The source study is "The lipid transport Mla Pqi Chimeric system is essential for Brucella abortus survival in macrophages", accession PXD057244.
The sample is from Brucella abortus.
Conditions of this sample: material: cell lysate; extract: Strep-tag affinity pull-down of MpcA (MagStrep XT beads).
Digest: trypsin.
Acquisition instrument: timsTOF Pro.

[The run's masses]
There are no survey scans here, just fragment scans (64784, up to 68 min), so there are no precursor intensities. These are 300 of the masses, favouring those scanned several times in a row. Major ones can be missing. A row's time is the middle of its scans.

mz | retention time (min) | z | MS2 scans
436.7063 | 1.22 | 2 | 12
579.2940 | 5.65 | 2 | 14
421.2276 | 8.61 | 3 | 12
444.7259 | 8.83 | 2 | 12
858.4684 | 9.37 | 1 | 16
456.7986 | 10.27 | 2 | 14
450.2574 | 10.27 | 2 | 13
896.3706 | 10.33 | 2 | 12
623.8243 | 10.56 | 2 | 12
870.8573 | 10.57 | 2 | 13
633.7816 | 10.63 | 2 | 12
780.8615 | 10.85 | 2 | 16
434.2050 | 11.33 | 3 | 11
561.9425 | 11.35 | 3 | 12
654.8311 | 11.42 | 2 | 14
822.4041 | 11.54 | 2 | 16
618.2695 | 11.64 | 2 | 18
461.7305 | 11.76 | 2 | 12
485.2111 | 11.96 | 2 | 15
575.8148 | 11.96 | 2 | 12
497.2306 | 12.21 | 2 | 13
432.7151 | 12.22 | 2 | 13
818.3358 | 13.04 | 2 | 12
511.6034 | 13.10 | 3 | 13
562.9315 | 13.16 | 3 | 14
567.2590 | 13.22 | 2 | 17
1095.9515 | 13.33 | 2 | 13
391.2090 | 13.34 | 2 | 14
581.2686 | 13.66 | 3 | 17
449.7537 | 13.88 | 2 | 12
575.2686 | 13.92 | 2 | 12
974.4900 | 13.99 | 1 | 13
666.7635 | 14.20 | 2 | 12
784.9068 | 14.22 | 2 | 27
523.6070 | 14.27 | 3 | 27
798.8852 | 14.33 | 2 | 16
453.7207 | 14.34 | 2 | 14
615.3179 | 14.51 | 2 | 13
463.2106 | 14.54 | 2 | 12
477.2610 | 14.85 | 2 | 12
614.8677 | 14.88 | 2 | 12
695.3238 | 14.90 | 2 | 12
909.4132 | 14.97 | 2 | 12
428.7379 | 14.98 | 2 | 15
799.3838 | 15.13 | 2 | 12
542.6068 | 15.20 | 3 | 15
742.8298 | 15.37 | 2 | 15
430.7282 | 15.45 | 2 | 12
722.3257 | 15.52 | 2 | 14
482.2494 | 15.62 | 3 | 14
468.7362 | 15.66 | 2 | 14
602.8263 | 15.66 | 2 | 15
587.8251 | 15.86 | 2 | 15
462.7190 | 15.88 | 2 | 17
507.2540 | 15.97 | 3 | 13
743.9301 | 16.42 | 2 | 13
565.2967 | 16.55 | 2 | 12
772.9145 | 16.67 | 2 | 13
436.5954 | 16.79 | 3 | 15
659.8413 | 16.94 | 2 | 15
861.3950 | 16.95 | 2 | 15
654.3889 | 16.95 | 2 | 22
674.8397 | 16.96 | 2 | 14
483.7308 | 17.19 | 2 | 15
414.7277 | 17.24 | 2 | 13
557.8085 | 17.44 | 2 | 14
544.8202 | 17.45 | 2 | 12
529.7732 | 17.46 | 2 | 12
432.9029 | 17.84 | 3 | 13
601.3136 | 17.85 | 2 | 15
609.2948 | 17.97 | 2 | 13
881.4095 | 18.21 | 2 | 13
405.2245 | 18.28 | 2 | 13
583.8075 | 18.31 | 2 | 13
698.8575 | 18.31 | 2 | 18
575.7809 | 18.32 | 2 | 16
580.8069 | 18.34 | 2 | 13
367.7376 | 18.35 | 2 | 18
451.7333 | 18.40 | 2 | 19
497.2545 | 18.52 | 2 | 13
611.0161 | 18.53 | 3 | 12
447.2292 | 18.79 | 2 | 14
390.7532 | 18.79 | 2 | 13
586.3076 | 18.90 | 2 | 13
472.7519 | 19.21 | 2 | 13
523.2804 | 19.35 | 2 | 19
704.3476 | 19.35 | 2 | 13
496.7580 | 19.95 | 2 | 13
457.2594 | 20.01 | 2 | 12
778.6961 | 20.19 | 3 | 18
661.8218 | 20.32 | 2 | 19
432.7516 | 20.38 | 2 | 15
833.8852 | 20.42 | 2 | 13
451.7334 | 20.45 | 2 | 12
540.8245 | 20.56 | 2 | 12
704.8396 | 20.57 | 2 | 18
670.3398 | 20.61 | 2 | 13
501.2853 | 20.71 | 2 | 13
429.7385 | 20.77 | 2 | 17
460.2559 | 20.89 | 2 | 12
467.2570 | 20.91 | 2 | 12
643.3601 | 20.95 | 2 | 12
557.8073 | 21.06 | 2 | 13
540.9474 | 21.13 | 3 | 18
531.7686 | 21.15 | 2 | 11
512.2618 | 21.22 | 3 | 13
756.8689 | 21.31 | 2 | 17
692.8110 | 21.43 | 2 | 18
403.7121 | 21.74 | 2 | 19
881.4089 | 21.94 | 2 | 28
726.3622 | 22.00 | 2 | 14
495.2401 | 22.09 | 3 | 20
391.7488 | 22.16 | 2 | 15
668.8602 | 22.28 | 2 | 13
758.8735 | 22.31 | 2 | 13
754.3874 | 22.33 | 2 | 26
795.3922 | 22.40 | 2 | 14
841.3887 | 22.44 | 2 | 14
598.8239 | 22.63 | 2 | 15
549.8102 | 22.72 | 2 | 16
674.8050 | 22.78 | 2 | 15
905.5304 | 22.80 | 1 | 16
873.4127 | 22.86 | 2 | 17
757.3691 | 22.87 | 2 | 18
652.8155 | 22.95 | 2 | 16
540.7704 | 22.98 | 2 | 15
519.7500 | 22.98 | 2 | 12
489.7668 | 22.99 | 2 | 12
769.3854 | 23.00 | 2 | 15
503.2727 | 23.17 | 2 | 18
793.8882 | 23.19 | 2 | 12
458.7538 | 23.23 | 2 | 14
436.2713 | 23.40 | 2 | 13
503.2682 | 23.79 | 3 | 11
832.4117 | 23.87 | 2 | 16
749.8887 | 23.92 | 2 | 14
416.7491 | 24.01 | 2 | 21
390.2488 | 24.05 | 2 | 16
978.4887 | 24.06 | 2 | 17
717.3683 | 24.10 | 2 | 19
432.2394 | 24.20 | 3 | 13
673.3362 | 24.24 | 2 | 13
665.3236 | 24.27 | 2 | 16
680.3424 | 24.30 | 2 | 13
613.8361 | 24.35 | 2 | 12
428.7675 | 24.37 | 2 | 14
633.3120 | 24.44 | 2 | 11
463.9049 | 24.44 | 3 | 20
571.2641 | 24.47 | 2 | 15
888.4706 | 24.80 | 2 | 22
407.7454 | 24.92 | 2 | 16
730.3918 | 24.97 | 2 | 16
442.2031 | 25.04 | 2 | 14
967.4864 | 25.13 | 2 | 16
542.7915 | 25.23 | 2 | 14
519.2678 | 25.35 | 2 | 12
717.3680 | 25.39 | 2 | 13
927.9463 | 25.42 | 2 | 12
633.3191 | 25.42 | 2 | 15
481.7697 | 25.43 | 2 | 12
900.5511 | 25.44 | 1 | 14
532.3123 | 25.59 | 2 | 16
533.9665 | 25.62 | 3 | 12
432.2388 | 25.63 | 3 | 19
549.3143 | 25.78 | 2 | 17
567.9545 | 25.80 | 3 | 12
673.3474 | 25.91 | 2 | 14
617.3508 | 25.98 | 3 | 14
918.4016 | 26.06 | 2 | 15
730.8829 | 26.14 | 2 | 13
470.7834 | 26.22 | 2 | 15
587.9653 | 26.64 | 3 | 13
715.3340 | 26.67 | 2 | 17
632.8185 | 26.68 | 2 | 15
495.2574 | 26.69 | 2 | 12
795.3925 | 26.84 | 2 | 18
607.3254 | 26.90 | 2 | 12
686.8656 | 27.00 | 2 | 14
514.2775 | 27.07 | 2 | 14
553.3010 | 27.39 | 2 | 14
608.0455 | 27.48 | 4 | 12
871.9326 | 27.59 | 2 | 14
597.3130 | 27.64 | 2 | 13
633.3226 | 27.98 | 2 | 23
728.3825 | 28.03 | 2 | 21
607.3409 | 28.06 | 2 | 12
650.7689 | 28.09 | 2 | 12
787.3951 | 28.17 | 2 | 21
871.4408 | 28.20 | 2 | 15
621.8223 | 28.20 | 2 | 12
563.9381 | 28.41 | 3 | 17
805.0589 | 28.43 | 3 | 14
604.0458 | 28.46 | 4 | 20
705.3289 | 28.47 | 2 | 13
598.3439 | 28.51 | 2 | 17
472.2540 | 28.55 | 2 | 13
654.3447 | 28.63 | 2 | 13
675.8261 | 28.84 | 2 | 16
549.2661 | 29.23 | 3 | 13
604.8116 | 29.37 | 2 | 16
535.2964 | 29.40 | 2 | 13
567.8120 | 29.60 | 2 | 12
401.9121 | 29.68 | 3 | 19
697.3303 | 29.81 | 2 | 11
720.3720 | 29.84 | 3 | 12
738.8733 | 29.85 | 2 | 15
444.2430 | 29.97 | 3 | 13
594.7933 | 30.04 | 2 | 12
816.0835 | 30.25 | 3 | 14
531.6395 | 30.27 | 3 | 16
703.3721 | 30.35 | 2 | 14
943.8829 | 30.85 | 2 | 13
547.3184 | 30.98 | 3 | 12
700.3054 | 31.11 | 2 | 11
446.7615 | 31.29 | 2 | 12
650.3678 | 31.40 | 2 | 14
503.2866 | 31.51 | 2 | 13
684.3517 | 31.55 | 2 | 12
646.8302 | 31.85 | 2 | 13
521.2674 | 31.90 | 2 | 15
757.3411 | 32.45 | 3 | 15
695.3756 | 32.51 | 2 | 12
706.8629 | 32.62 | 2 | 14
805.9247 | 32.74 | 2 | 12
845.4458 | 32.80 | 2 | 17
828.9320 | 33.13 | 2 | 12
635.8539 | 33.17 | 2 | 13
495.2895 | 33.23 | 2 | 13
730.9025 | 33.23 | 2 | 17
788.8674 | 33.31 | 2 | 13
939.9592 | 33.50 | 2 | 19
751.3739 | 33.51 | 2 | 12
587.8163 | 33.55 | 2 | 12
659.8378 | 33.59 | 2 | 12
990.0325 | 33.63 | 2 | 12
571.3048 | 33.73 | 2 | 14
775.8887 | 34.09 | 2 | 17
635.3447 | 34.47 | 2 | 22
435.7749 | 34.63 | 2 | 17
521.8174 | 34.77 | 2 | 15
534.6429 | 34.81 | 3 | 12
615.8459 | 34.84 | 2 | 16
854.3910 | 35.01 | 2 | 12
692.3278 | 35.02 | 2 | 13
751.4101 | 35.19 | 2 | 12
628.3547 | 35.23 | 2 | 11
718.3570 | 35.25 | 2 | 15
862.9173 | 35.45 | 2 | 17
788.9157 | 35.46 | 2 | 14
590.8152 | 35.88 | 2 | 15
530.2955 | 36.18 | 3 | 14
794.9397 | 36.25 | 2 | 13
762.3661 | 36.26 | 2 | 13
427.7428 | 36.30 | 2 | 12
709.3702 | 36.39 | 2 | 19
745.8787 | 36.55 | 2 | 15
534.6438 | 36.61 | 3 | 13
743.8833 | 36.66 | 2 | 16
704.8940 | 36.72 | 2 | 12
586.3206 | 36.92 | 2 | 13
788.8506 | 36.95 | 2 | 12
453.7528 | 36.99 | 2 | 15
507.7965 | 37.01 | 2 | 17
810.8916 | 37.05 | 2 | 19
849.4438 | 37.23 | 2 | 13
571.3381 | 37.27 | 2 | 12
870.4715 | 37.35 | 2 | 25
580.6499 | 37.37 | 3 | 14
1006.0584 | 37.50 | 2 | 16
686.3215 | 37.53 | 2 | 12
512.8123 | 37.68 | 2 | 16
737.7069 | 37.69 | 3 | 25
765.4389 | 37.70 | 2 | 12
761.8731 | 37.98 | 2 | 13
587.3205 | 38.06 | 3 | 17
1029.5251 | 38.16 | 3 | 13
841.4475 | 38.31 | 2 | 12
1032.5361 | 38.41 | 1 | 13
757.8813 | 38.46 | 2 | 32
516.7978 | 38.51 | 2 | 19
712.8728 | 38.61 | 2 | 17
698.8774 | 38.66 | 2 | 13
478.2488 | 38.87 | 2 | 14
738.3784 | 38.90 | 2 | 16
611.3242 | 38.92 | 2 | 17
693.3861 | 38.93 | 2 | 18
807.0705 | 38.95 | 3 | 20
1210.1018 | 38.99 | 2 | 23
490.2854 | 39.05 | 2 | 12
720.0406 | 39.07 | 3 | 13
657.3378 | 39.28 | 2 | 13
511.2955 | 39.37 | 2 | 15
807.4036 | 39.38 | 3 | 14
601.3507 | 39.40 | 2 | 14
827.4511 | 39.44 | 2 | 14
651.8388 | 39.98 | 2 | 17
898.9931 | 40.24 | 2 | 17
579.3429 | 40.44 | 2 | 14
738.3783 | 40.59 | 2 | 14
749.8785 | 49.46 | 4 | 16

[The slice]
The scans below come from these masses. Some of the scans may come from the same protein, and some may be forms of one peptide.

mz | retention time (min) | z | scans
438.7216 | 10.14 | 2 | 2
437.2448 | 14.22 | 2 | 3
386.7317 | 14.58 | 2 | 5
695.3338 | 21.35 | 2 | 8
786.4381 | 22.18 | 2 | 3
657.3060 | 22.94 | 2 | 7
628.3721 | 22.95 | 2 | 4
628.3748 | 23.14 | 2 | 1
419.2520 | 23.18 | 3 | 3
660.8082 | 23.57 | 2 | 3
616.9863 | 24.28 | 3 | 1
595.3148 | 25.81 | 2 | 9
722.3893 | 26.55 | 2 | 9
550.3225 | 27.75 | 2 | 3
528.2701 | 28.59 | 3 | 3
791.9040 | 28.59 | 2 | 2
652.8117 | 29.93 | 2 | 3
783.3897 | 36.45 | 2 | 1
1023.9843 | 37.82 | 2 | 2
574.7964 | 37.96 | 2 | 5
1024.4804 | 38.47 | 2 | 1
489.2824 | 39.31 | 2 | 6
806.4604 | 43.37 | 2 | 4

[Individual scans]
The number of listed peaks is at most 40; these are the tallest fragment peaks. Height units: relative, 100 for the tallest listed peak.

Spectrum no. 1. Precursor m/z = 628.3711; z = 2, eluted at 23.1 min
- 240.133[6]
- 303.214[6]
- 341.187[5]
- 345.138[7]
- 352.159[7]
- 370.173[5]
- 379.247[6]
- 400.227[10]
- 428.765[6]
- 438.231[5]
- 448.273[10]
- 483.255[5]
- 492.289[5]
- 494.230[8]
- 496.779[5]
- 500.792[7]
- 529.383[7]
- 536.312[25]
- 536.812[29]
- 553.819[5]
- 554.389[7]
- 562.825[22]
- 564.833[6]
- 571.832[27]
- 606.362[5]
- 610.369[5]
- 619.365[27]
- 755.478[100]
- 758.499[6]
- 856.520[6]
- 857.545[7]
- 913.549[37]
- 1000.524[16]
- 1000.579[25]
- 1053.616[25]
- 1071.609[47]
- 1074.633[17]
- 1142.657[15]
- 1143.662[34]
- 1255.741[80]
Labelled peaks: 303.214: y2, 428.765: y7++, 448.273: y8-H2O++, 483.255: b6-H2O, 500.792: y9++, 529.383: y4, 536.312: y10++, 536.812: y10++ iso1, 562.825: y11-H2O++, 571.832: y11++, 619.365: precursor-H2O++, 755.478: y6, 856.520: y7, 913.549: y8, 1000.579: y9, 1053.616: y10-H2O, 1071.609: y10, 1142.657: y11, 1255.741: precursor
Ranked matches:
1) IAASGTPELLKR, probability 99%
Protein: 5-hydroxyisourate hydrolase (BruAb1_0530, Q57EL5)

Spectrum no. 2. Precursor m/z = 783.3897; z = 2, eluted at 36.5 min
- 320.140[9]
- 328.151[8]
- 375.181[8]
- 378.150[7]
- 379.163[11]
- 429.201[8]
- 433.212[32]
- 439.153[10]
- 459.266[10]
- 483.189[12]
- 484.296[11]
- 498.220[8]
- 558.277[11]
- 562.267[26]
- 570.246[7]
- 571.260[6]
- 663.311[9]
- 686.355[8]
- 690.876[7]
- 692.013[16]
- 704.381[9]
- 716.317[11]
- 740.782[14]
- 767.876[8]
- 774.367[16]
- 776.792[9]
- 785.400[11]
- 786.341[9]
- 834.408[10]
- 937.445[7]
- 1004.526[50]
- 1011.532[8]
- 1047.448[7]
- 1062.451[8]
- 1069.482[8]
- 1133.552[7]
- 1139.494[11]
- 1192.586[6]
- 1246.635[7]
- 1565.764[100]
Labelled peaks: 320.140: b3, 433.212: b4, 558.277: y9-H2O++, 562.267: b5, 663.311: b6, 785.400: y6-NH3, 1004.526: y8, 1133.552: y9, 1246.635: y10
Ranked matches:
1) [-17.0265]-QAHIETTAQEIWR, probability 90%
Protein: Cysteine synthase (BruAb1_1058, Q57D78)

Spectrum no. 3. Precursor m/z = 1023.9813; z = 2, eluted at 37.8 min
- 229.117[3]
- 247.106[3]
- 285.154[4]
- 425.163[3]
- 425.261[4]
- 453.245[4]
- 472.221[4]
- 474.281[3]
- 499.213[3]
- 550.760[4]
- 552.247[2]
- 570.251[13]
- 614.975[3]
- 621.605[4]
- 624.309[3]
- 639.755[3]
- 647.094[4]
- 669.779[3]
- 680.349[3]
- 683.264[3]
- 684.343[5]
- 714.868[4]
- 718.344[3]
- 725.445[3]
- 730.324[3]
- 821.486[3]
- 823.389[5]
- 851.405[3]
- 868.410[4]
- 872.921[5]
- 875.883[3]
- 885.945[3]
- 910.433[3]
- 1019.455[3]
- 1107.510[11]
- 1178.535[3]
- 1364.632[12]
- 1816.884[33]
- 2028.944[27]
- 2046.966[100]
Labelled peaks: 425.163: b4-NH3, 453.245: internal-PNGAI, 499.213: b5, 552.247: b6-H2O, 570.251: b6, 718.344: y6, 851.405: b8-H2O, 1107.510: y9, 1178.535: y10, 1364.632: y11, 1816.884: y16, 2046.966: precursor
Ranked matches:
1) TEPNGAIWANQFDNTVNR, probability 90%
Protein: Cysteine synthase (BruAb1_1058, Q57D78)

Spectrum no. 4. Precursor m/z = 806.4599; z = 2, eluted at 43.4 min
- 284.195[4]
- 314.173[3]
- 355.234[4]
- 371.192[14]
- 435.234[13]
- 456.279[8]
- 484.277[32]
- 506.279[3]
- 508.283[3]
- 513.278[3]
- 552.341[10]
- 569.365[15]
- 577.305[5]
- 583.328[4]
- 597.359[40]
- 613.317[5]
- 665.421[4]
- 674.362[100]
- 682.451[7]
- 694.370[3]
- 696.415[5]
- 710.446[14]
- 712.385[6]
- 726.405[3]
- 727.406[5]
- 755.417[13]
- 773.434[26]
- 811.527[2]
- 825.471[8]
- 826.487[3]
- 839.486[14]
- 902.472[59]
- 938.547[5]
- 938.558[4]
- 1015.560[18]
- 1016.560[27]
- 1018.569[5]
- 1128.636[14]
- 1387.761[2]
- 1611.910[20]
Labelled peaks: 284.195: b3, 314.173: internal-AEL, 355.234: b4, 371.192: internal-LGAE, 435.234: y3, 456.279: a5, 484.277: b5, 506.279: y4, 508.283: y9++, 569.365: a6, 577.305: y5, 597.359: b6, 674.362: y6, 682.451: a7, 710.446: b7, 773.434: y7, 839.486: b8, 902.472: y8, 938.558: b9, 1015.560: y9, 1128.636: y10, 1611.910: precursor
Ranked matches:
1) LLGAELIEVPAAPYR, probability 99%
Protein: Cysteine synthase (BruAb1_1058, Q57D78)

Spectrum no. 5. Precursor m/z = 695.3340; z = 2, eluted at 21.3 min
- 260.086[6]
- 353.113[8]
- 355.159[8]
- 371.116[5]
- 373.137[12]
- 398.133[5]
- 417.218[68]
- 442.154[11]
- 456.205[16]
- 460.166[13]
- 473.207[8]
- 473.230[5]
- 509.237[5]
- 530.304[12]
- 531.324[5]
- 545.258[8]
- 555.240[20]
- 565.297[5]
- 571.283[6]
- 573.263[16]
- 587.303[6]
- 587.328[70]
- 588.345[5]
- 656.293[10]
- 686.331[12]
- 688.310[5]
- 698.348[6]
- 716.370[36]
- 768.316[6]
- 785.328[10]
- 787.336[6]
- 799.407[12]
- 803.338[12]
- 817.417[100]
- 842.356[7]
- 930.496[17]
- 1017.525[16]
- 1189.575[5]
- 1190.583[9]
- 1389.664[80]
Labelled peaks: 260.086: internal-GDS, 373.137: b4, 417.218: y4, 442.154: b5-H2O, 460.166: b5, 530.304: y5, 555.240: b6-H2O, 587.328: y6, 656.293: b7-H2O, 686.331: precursor-H2O++, 698.348: y7-H2O, 716.370: y7, 785.328: b8-H2O, 799.407: y8-H2O, 803.338: b8, 817.417: y8, 842.356: b9-H2O, 930.496: y9, 1017.525: y10, 1189.575: y12, 1389.664: precursor
Ranked matches:
1) AEGDSITEGIGQGR, probability 99%
Protein: Cysteine synthase (BruAb1_1058, Q57D78)

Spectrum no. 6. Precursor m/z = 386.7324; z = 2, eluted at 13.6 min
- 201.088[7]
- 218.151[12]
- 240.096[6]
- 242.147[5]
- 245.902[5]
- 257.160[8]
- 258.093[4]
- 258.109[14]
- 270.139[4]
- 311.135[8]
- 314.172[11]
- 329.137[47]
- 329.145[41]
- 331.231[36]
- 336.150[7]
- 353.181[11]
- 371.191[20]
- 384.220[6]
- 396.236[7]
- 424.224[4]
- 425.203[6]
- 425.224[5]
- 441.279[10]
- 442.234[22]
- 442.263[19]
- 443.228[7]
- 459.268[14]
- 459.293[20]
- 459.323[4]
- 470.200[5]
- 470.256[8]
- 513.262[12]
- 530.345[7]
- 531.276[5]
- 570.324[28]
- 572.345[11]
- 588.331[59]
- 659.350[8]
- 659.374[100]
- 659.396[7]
Labelled peaks: 201.088: internal-AE, 218.151: y2, 240.096: internal-EQ-H2O, 258.109: internal-EQ, 311.135: internal-AEQ-H2O, 314.172: b3, 329.145: internal-AEQ, 331.231: y3, 353.181: internal-EQL-H2O, 371.191: internal-EQL, 424.224: b4-H2O, 425.203: b4-NH3, 441.279: y4-H2O, 442.234: b4, 442.263: y4-NH3, 459.293: y4, 570.324: y5-H2O, 588.331: y5, 659.374: y6
Ranked matches:
1) LAEQLAK, probability 98%
Protein: Cysteine synthase (BruAb1_1058, Q57D78)

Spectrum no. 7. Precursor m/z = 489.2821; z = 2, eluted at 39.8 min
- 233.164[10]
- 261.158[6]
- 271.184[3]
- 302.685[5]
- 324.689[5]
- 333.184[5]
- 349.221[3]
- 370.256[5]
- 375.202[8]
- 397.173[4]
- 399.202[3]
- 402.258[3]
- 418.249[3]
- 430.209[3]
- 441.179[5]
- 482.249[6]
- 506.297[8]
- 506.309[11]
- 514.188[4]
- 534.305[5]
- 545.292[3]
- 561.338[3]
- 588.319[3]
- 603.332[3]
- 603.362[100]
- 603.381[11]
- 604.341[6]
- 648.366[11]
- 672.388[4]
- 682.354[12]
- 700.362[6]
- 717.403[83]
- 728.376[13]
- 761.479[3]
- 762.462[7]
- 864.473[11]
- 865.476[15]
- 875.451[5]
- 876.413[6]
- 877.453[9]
Labelled peaks: 233.164: a2, 261.158: b2, 375.202: b3, 418.249: y3-NH3, 430.209: internal-FNPA, 506.309: y4, 603.362: y5, 717.403: y6, 864.473: y7
Ranked matches:
1) LFNPAFLR, probability 99%
Protein: Cysteine synthase (BruAb1_1058, Q57D78)

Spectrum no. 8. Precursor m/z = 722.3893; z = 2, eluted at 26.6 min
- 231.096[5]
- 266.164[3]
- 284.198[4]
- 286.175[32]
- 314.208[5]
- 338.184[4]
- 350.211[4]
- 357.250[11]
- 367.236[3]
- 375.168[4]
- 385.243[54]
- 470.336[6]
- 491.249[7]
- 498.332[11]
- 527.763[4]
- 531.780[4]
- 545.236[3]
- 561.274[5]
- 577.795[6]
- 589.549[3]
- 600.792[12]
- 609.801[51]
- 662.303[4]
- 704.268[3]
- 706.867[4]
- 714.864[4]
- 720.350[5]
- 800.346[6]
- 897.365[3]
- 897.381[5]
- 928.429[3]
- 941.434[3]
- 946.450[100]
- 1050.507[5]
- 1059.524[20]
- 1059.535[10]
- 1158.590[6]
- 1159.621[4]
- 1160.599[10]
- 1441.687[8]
Labelled peaks: 231.096: internal-ET, 284.198: internal-AIV, 286.175: b3, 357.250: a4, 367.236: b4-H2O, 385.243: b4, 470.336: a5, 491.249: y4, 498.332: b5, 720.350: y6, 928.429: y8-H2O, 946.450: y8, 1059.535: y9, 1158.590: y10
Ranked matches:
1) TAIVIPETQSQEK, probability 90%
Protein: Cysteine synthase (BruAb1_1058, Q57D78)

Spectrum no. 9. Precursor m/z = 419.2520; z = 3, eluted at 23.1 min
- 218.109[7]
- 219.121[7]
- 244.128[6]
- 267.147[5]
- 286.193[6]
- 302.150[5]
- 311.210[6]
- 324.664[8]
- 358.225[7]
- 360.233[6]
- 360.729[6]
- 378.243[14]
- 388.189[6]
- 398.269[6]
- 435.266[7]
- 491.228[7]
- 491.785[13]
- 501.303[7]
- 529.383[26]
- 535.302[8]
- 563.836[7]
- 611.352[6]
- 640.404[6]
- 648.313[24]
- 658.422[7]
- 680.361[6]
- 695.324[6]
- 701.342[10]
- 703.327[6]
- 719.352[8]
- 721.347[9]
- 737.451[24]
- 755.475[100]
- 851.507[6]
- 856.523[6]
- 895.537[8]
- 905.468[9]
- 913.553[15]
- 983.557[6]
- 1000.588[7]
The same neutral mass as scan 1, in a different charge state and at about the same time. Shared peaks include that scan's y4, y6, y7, y8 and y9.
Labelled peaks: 286.193: y2-NH3, 378.243: y6++, 491.785: y9-H2O++, 529.383: y4, 640.404: y5-H2O, 658.422: y5, 755.475: y6, 856.523: y7, 895.537: y8-H2O, 913.553: y8, 983.557: y9-NH3, 1000.588: y9
Ranked matches:
1) IAASGTPELLKR, probability 99%
Protein: 5-hydroxyisourate hydrolase (BruAb1_0530, Q57EL5)

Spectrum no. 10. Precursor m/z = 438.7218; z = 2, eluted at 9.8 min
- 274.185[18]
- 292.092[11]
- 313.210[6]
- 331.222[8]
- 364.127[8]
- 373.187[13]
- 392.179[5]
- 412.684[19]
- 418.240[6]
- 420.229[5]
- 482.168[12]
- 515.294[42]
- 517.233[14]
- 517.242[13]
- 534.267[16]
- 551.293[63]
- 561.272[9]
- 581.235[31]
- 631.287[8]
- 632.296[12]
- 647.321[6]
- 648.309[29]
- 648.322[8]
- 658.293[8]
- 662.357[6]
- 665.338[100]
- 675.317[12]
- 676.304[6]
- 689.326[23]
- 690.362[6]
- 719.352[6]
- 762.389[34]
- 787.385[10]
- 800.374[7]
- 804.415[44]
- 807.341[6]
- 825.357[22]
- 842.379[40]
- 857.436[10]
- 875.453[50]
Labelled peaks: 274.185: y2, 373.187: y6-NH3++, 420.229: y3-NH3, 534.267: y4-NH3, 551.293: y4, 648.309: y5-NH3, 665.338: y5, 762.389: y6
Ranked matches:
1) NPNNYVR, probability 99%
Protein: Cysteine synthase (BruAb1_1058, Q57D78)

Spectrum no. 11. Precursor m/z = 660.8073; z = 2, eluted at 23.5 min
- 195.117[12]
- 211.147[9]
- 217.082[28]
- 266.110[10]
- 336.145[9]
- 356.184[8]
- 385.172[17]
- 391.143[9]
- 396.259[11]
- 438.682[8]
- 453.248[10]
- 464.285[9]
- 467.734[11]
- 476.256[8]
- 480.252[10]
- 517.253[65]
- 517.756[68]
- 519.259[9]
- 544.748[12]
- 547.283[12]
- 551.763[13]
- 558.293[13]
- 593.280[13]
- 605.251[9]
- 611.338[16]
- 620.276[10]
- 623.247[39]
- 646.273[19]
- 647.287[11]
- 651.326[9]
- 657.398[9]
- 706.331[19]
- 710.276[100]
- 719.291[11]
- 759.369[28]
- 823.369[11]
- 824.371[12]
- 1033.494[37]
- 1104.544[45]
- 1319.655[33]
Labelled peaks: 217.082: b2, 385.172: b4, 480.252: b5-H2O, 517.253: y9++, 517.756: y9++ iso1, 611.338: b6, 623.247: y5, 710.276: y6, 759.369: y7-CH4SO, 823.369: y7, 824.371: y7 iso1, 1033.494: y9, 1104.544: y10
Ranked matches:
1) TDAPLLSGDEM[+15.9949]R, probability 99%
Protein: 5-hydroxyisourate hydrolase (BruAb1_0530, Q57EL5)

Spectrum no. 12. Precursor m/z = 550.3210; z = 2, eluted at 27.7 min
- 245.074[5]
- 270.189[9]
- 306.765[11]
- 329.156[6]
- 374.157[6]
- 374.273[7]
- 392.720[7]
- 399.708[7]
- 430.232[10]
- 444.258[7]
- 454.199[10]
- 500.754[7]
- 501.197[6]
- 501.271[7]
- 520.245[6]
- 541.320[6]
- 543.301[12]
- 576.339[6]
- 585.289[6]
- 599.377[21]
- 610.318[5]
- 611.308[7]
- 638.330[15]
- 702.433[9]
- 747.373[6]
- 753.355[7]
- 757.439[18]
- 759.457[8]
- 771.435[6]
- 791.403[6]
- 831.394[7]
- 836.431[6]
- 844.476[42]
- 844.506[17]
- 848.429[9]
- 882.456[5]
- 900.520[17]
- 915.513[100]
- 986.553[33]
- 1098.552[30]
Against scan 1, this peptide measures about 156.10 Da lighter. Moved by the same mass: scan 1's y6 to 599.377 (y5 here), y8 to 757.439 (y7 here), y9 to 844.476 (y8 here), y10 to 915.513 (y9 here), y11 to 986.553 (y10 here).
Labelled peaks: 501.271: b6, 541.320: precursor-H2O++, 599.377: y5, 757.439: y7, 844.476: y8, 915.513: y9, 986.553: y10
Ranked matches:
1) IAASGTPELLK, probability 99%
Protein: 5-hydroxyisourate hydrolase (BruAb1_0530, Q57EL5)

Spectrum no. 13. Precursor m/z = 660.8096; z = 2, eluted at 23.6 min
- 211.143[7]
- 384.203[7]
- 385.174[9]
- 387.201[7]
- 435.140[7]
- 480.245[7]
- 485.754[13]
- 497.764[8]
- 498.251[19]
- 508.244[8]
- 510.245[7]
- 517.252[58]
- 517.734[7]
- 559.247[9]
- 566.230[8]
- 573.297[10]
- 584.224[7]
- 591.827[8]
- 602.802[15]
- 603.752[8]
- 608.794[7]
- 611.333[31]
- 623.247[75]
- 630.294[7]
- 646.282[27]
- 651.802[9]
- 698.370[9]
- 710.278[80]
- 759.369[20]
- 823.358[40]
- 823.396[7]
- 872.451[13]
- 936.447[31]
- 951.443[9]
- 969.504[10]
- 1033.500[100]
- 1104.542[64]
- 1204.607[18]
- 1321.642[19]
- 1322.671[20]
The same precursor as scan 11 and at about the same time. The peaks in common include that scan's b4, b6, y5, y6, y7, y9, y9++ and y10.
Labelled peaks: 211.143: internal-PL, 385.174: b4, 387.201: y3-CH4SO, 480.245: b5-H2O, 498.251: b5, 508.244: y9-H2O++, 517.252: y9++, 559.247: y5-CH4SO, 566.230: y4, 611.333: b6, 623.247: y5, 646.282: y6-CH4SO, 651.802: precursor-H2O++, 698.370: b7, 710.278: y6, 759.369: y7-CH4SO, 823.358: y7, 872.451: y8-CH4SO, 936.447: y8, 969.504: y9-CH4SO, 1033.500: y9, 1104.542: y10
Ranked matches:
1) TDAPLLSGDEM[+15.9949]R, probability 99%
Protein: 5-hydroxyisourate hydrolase (BruAb1_0530, Q57EL5)

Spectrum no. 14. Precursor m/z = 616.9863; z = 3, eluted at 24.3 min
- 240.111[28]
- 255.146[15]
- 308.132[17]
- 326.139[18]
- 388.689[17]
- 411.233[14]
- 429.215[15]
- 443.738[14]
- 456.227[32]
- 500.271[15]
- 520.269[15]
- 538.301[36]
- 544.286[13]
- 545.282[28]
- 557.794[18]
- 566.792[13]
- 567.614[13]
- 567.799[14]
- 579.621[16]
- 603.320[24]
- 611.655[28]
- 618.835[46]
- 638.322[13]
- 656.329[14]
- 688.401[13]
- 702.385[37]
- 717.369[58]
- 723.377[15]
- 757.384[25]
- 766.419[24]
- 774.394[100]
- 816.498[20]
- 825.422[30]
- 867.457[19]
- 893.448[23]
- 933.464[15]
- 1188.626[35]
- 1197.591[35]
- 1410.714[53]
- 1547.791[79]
Labelled peaks: 456.227: y9++, 538.301: b5, 557.794: b11-H2O++, 566.792: b11++, 656.329: y13++, 717.369: y7, 766.419: b7, 774.394: y8, 867.457: b8, 893.448: y9-H2O, 1410.714: y14, 1547.791: y15
Ranked matches:
1) LSTHVLDTAHGTPAAAMR, probability 90%
Protein: 5-hydroxyisourate hydrolase (BruAb1_0530, Q57EL5)

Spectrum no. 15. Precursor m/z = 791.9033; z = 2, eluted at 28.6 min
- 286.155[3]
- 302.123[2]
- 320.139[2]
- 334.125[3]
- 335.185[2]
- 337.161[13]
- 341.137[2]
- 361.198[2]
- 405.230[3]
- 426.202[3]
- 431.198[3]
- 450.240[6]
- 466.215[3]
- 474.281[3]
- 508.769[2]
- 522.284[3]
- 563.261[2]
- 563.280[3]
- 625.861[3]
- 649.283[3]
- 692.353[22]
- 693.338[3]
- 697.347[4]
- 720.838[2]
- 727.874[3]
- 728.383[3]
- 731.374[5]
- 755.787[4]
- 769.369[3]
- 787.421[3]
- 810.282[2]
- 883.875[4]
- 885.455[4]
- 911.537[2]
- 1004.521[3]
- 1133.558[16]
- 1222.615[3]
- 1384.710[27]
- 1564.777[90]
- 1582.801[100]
Against scan 2, this peptide measures about 17.03 Da heavier. Shared peaks include scan 2's y8 and y9. Shifted by that mass: that scan's b3 to 337.161, b4 to 450.240.
Labelled peaks: 320.139: b3-NH3, 337.161: b3, 361.198: y2, 450.240: b4, 474.281: y3, 692.353: y11++, 727.874: y12++, 728.383: y12++ iso1, 731.374: y5, 885.455: y7-H2O, 1004.521: y8, 1133.558: y9, 1222.615: b11, 1582.801: precursor
Ranked matches:
1) QAHIETTAQEIWR, probability 99%
Protein: Cysteine synthase (BruAb1_1058, Q57D78)

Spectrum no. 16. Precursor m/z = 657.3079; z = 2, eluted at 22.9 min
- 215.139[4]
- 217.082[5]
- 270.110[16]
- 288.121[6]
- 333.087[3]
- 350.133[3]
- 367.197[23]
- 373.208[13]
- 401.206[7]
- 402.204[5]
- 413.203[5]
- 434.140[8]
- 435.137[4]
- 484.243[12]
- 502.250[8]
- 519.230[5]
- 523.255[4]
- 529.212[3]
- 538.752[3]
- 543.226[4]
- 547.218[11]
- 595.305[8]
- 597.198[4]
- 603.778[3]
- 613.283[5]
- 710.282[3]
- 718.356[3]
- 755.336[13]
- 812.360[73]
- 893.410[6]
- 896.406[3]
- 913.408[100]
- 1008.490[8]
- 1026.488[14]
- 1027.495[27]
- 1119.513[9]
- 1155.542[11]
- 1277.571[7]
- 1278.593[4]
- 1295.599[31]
Labelled peaks: 215.139: internal-LT, 217.082: internal-SE, 270.110: b3-H2O, 288.121: b3, 333.087: internal-GC[+57.0215]D, 367.197: y3, 373.208: a4, 401.206: b4, 484.243: b5-H2O, 502.250: b5, 595.305: y5, 613.283: y11-NH3++, 755.336: y6, 812.360: y7, 913.408: y8, 1008.490: y9-H2O, 1026.488: y9, 1155.542: y10
Ranked matches:
1) ASELTGC[+57.0215]DIYGK, probability 99%
Protein: Cysteine synthase (BruAb1_1058, Q57D78)

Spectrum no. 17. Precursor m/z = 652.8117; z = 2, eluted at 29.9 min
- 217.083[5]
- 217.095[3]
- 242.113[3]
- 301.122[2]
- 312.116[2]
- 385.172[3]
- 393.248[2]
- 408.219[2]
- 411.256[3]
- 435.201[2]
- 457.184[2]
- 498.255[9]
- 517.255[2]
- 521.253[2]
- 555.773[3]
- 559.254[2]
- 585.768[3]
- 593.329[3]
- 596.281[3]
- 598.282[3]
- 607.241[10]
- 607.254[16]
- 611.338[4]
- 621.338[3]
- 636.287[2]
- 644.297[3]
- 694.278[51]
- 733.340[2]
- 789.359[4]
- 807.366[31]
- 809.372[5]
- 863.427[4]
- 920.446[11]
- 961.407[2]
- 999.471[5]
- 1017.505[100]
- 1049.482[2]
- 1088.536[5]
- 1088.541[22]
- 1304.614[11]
Compared with scan 11, the neutral mass is about 15.99 Da lighter. The peaks in common include that scan's b2, b4 and b6. Moved by the same mass: that scan's y5 to 607.254, y6 to 694.278, y7 to 807.366, y9 to 1017.505, y10 to 1088.541.
Labelled peaks: 217.083: b2, 385.172: b4, 435.201: y3, 498.255: b5, 593.329: b6-H2O, 607.254: y5, 611.338: b6, 644.297: precursor-NH3++, 694.278: y6, 789.359: y7-H2O, 807.366: y7, 920.446: y8, 999.471: b10, 1017.505: y9, 1088.541: y10, 1304.614: precursor
Ranked matches:
1) TDAPLLSGDEMR, probability 99%
Protein: 5-hydroxyisourate hydrolase (BruAb1_0530, Q57EL5)

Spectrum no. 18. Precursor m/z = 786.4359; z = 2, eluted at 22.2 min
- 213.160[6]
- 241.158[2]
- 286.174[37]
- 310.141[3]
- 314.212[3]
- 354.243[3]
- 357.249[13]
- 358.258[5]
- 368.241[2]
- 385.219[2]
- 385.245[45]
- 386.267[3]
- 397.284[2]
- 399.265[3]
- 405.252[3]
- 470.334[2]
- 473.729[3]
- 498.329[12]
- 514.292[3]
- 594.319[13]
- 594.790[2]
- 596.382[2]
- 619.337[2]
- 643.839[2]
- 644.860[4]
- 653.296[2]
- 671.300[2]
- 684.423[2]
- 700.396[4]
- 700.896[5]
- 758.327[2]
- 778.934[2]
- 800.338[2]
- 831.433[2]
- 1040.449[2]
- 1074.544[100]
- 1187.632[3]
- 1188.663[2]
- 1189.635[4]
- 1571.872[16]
Against scan 8, the neutral mass is about 128.09 Da heavier. The peaks in common include that scan's b3, b4 and b5. Moved by the same mass: that scan's y4 to 619.337 (y5 here), y8 to 1074.544 (y9 here), y9 to 1187.632 (y10 here).
Labelled peaks: 213.160: internal-IV, 286.174: b3, 357.249: a4, 385.245: b4, 397.284: internal-AIVI, 470.334: a5, 498.329: b5, 514.292: y4-H2O, 594.319: y10++, 619.337: y5, 671.300: internal-PETQSQ, 700.396: y12++, 700.896: y12++ iso1, 831.433: y7-NH3, 1074.544: y9, 1187.632: y10, 1571.872: precursor
Ranked matches:
1) TAIVIPETQSQEKK, probability 90%
Protein: Cysteine synthase (BruAb1_1058, Q57D78)

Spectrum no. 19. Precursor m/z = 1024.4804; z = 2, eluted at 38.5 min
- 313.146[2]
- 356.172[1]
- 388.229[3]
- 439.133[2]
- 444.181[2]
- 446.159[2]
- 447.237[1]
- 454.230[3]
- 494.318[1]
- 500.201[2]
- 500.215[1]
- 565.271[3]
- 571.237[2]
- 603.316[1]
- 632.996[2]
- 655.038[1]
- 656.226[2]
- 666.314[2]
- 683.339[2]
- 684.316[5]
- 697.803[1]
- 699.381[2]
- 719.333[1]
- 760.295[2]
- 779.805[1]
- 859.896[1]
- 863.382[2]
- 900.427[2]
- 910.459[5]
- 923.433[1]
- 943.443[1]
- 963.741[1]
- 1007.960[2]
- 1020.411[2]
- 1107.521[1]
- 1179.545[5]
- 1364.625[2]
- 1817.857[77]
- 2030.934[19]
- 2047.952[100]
Against scan 3, the neutral mass is about 1.00 Da heavier. Recurring here: scan 3's y9 and y11. Shifted by that mass: scan 3's b5 to 500.201, b6 to 571.237, y16 to 1817.857.
Labelled peaks: 388.229: y3, 454.230: internal-PN[+0.9840]GAI, 500.201: b5, 571.237: b6, 603.316: y5, 666.314: b7-H2O, 684.316: b7, 900.427: y16-H2O++, 923.433: b9-H2O, 1107.521: y9, 1364.625: y11, 1817.857: y16, 2047.952: precursor
Ranked matches:
1) TEPN[+0.9840]GAIWANQFDNTVNR, probability 80%
2) something unlisted, probability 20%
Protein: Cysteine synthase (BruAb1_1058, Q57D78), if the peptide is right

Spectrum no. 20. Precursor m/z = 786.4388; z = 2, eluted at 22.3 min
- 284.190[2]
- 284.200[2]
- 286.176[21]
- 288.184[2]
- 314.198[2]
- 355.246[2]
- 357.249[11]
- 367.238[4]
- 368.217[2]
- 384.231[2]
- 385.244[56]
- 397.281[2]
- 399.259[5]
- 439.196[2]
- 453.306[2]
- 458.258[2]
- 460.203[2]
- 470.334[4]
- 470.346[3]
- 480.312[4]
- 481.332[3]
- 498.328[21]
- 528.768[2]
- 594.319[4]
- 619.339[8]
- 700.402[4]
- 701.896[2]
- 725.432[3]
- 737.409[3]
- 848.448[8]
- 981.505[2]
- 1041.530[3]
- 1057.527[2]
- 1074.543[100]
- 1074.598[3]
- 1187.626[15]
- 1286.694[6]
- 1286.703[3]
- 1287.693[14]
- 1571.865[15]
The same precursor as scan 18 and at about the same time. Shared peaks include that scan's b3, b4, b5, y5, y9, y10 and y10++.
Labelled peaks: 286.176: b3, 357.249: a4, 367.238: b4-H2O, 385.244: b4, 397.281: internal-AIVI, 470.334: a5, 480.312: b5-H2O, 498.328: b5, 528.768: y9-H2O++, 594.319: y10++, 619.339: y5, 848.448: y7, 1074.543: y9, 1187.626: y10, 1286.694: y11, 1571.865: precursor
Ranked matches:
1) TAIVIPETQSQEKK, probability 90%
Protein: Cysteine synthase (BruAb1_1058, Q57D78)

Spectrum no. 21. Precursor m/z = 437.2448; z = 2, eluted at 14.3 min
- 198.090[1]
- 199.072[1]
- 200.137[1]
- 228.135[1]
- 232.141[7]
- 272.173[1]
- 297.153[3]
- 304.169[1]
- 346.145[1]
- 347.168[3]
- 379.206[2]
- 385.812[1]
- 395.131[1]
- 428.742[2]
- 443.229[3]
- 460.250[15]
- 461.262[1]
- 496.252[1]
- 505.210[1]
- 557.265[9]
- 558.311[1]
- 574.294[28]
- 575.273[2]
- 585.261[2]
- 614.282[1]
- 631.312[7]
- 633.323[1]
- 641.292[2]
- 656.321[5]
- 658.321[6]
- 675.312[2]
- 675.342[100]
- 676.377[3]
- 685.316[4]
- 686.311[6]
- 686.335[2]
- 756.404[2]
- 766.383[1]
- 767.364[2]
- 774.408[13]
Labelled peaks: 228.135: internal-NL, 232.141: y2, 347.168: y3, 443.229: y4-NH3, 460.250: y4, 557.265: y5-NH3, 574.294: y5, 658.321: y6-NH3, 675.342: y6, 756.404: y7-H2O, 774.408: y7
Ranked matches:
1) VVTNLDGR, probability 99%
Protein: 5-hydroxyisourate hydrolase (BruAb1_0530, Q57EL5)

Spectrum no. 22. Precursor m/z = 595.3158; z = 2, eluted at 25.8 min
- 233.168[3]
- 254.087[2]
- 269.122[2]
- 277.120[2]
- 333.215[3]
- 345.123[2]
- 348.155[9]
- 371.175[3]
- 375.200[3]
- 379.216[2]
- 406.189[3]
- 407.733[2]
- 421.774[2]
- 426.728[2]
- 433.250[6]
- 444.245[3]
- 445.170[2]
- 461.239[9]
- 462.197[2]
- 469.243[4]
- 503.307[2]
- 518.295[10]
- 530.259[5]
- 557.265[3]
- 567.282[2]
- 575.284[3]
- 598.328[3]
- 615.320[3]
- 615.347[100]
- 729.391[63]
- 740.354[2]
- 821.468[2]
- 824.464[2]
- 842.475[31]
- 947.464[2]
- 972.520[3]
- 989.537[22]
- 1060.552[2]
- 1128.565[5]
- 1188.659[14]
Labelled peaks: 269.122: internal-NPG, 277.120: internal-EF, 333.215: y3, 348.155: b3, 444.245: y4-NH3, 461.239: b4, 469.243: internal-PGQSV, 518.295: y5, 575.284: b5, 615.347: y6, 729.391: y7, 824.464: y8-H2O, 842.475: y8, 972.520: y9-NH3, 989.537: y9
Ranked matches:
1) AEFLNPGQSVK, probability 99%
Protein: Cysteine synthase (BruAb1_1058, Q57D78)

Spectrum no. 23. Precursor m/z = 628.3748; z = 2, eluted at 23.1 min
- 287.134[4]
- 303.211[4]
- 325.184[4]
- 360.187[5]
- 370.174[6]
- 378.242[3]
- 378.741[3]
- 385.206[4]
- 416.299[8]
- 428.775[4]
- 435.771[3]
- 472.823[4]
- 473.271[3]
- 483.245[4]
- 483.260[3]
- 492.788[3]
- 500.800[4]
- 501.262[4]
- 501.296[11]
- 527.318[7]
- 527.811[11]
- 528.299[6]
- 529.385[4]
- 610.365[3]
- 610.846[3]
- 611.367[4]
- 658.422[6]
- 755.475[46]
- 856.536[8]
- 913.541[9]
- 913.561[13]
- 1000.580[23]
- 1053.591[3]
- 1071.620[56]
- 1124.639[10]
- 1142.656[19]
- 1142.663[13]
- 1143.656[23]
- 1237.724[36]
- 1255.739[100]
Same neutral mass as scan 9, in a different charge state and at about the same time. Shared peaks include that scan's y4, y5, y6, y6++, y7, y8 and y9.
Labelled peaks: 287.134: internal-AASG, 303.211: y2, 325.184: b4-H2O, 378.242: y6++, 416.299: y3, 473.271: a6, 483.260: b6-H2O, 500.800: y9++, 501.262: b6, 529.385: y4, 658.422: y5, 755.475: y6, 856.536: y7, 913.541: y8, 1000.580: y9, 1053.591: y10-H2O, 1071.620: y10, 1124.639: y11-H2O, 1142.656: y11, 1143.656: y11 iso1, 1255.739: precursor
Ranked matches:
1) IAASGTPELLKR, probability 99%
Protein: 5-hydroxyisourate hydrolase (BruAb1_0530, Q57EL5)

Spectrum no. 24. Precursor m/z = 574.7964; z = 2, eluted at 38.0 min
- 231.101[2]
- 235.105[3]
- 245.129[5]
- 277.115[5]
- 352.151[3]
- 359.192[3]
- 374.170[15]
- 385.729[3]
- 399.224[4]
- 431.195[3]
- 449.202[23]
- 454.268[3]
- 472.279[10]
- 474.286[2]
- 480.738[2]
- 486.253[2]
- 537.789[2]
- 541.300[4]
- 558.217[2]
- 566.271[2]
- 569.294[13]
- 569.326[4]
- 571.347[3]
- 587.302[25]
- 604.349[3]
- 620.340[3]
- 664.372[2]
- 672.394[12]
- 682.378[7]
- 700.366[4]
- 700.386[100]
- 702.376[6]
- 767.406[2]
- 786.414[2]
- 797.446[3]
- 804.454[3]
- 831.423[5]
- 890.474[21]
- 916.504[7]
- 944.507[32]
Labelled peaks: 245.129: internal-PF, 352.151: y3, 359.192: b3, 374.170: internal-PFE, 399.224: b7++, 431.195: y4-H2O, 449.202: y4, 454.268: b4-H2O, 472.279: b4, 569.294: b5-H2O, 587.302: b5, 672.394: a6, 682.378: b6-H2O, 700.386: b6, 797.446: b7, 944.507: b8
Ranked matches:
1) KTEIDIPFEG, probability 99%
Protein: Cysteine synthase (BruAb1_1058, Q57D78)

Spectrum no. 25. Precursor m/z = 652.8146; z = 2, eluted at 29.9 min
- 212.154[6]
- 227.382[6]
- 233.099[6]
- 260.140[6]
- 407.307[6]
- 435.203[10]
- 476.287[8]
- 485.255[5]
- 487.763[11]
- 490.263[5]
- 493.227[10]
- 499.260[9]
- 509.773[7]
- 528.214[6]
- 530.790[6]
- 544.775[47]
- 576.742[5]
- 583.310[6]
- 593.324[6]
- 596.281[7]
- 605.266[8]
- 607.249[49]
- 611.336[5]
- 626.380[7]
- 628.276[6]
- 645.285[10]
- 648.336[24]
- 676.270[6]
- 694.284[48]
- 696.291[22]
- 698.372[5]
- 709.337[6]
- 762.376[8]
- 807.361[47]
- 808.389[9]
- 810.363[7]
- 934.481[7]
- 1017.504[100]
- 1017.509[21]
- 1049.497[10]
The same precursor as scan 17 and at about the same time. Shared peaks include scan 17's b6, y3, y5, y6, y7 and y9.
Labelled peaks: 435.203: y3, 544.775: y10++, 583.310: internal-PLLSGD, 593.324: b6-H2O, 607.249: y5, 611.336: b6, 676.270: y6-H2O, 694.284: y6, 698.372: b7, 807.361: y7, 1017.504: y9
Ranked matches:
1) TDAPLLSGDEMR, probability 99%
Protein: 5-hydroxyisourate hydrolase (BruAb1_0530, Q57EL5)

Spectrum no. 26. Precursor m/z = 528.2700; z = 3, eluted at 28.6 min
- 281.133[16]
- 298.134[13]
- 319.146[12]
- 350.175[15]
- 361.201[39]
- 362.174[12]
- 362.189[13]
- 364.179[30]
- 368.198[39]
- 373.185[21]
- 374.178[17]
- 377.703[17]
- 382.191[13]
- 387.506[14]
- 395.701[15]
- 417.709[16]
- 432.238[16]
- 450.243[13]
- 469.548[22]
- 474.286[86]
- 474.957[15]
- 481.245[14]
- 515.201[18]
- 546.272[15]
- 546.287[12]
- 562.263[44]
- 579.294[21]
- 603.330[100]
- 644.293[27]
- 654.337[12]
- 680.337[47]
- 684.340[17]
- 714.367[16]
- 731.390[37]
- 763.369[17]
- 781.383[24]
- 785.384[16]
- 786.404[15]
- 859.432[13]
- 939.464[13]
The same neutral mass as scan 15, at another charge and at about the same time. Shared peaks include that scan's b4, y2, y3 and y5.
Labelled peaks: 361.201: y2, 382.191: b7-H2O++, 417.709: b8-H2O++, 432.238: b4-H2O, 450.243: b4, 474.286: y3, 481.245: internal-HIET, 546.272: b10-H2O++, 562.263: b5-NH3, 579.294: b5, 603.330: y4, 680.337: b6, 714.367: y5-NH3, 731.390: y5, 763.369: b7-H2O, 781.383: b7
Ranked matches:
1) QAHIETTAQEIWR, probability 99%
Protein: Cysteine synthase (BruAb1_1058, Q57D78)

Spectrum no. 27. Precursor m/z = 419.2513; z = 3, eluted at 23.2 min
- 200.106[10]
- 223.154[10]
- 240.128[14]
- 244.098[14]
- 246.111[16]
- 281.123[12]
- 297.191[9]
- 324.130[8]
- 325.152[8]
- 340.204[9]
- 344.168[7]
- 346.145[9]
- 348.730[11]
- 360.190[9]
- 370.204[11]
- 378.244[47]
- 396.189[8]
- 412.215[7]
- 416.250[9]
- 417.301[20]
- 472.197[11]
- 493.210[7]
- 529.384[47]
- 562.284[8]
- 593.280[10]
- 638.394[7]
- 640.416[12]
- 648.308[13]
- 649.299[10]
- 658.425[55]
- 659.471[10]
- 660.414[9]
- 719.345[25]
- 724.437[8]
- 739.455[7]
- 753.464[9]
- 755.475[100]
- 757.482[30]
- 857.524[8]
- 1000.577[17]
The same precursor as scan 9 and at about the same time. The peaks in common include that scan's y4, y5, y6, y6++ and y9.
Labelled peaks: 246.111: internal-SGT, 378.244: y6++, 529.384: y4, 640.416: y5-H2O, 658.425: y5, 755.475: y6, 1000.577: y9
Ranked matches:
1) IAASGTPELLKR, probability 90%
Protein: 5-hydroxyisourate hydrolase (BruAb1_0530, Q57EL5)

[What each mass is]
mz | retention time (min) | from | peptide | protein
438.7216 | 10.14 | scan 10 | NPNNYVR | Cysteine synthase (Q57D78)
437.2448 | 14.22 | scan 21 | VVTNLDGR | 5-hydroxyisourate hydrolase (Q57EL5)
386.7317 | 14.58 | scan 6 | LAEQLAK | Cysteine synthase (Q57D78)
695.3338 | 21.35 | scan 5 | AEGDSITEGIGQGR | Cysteine synthase (Q57D78)
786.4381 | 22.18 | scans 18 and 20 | TAIVIPETQSQEKK | Cysteine synthase (Q57D78)
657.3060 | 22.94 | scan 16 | ASELTGC[+57.0215]DIYGK | Cysteine synthase (Q57D78)
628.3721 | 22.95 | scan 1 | IAASGTPELLKR | 5-hydroxyisourate hydrolase (Q57EL5)
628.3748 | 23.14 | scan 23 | IAASGTPELLKR | 5-hydroxyisourate hydrolase (Q57EL5)
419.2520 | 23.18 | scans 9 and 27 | IAASGTPELLKR | 5-hydroxyisourate hydrolase (Q57EL5)
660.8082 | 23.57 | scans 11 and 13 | TDAPLLSGDEM[+15.9949]R | 5-hydroxyisourate hydrolase (Q57EL5)
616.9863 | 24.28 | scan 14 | LSTHVLDTAHGTPAAAMR | 5-hydroxyisourate hydrolase (Q57EL5)
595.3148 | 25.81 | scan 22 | AEFLNPGQSVK | Cysteine synthase (Q57D78)
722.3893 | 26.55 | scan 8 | TAIVIPETQSQEK | Cysteine synthase (Q57D78)
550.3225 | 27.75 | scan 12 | IAASGTPELLK | 5-hydroxyisourate hydrolase (Q57EL5)
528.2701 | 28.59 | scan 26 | QAHIETTAQEIWR | Cysteine synthase (Q57D78)
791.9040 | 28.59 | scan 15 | QAHIETTAQEIWR | Cysteine synthase (Q57D78)
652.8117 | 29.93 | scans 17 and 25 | TDAPLLSGDEMR | 5-hydroxyisourate hydrolase (Q57EL5)
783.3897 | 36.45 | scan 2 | [-17.0265]-QAHIETTAQEIWR | Cysteine synthase (Q57D78)
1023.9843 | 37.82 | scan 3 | TEPNGAIWANQFDNTVNR | Cysteine synthase (Q57D78)
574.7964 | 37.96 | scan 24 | KTEIDIPFEG | Cysteine synthase (Q57D78)
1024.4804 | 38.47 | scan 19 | TEPN[+0.9840]GAIWANQFDNTVNR (uncertain) | Cysteine synthase (Q57D78), if the peptide is right
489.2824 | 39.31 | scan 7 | LFNPAFLR | Cysteine synthase (Q57D78)
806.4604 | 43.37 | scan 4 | LLGAELIEVPAAPYR | Cysteine synthase (Q57D78)

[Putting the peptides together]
- Scans 1, 9, 11, 12, 13, 14, 17, 21, 23, 25 and 27: 5 peptides of 5-hydroxyisourate hydrolase (BruAb1_0530, Q57EL5). These scans cover residues 4-21 and 27-58 of its 118 residues.
- Scans 2, 3, 4, 5, 6, 7, 8, 10, 15, 16, 18, 20, 22, 24 and 26: 12 peptides of Cysteine synthase (BruAb1_1058, Q57D78). These scans cover residues 20-42, 88-101, 106-127, 132-169, 225-238, 313-320 and 333-342 of its 342 residues. Scan 19 may belong here too.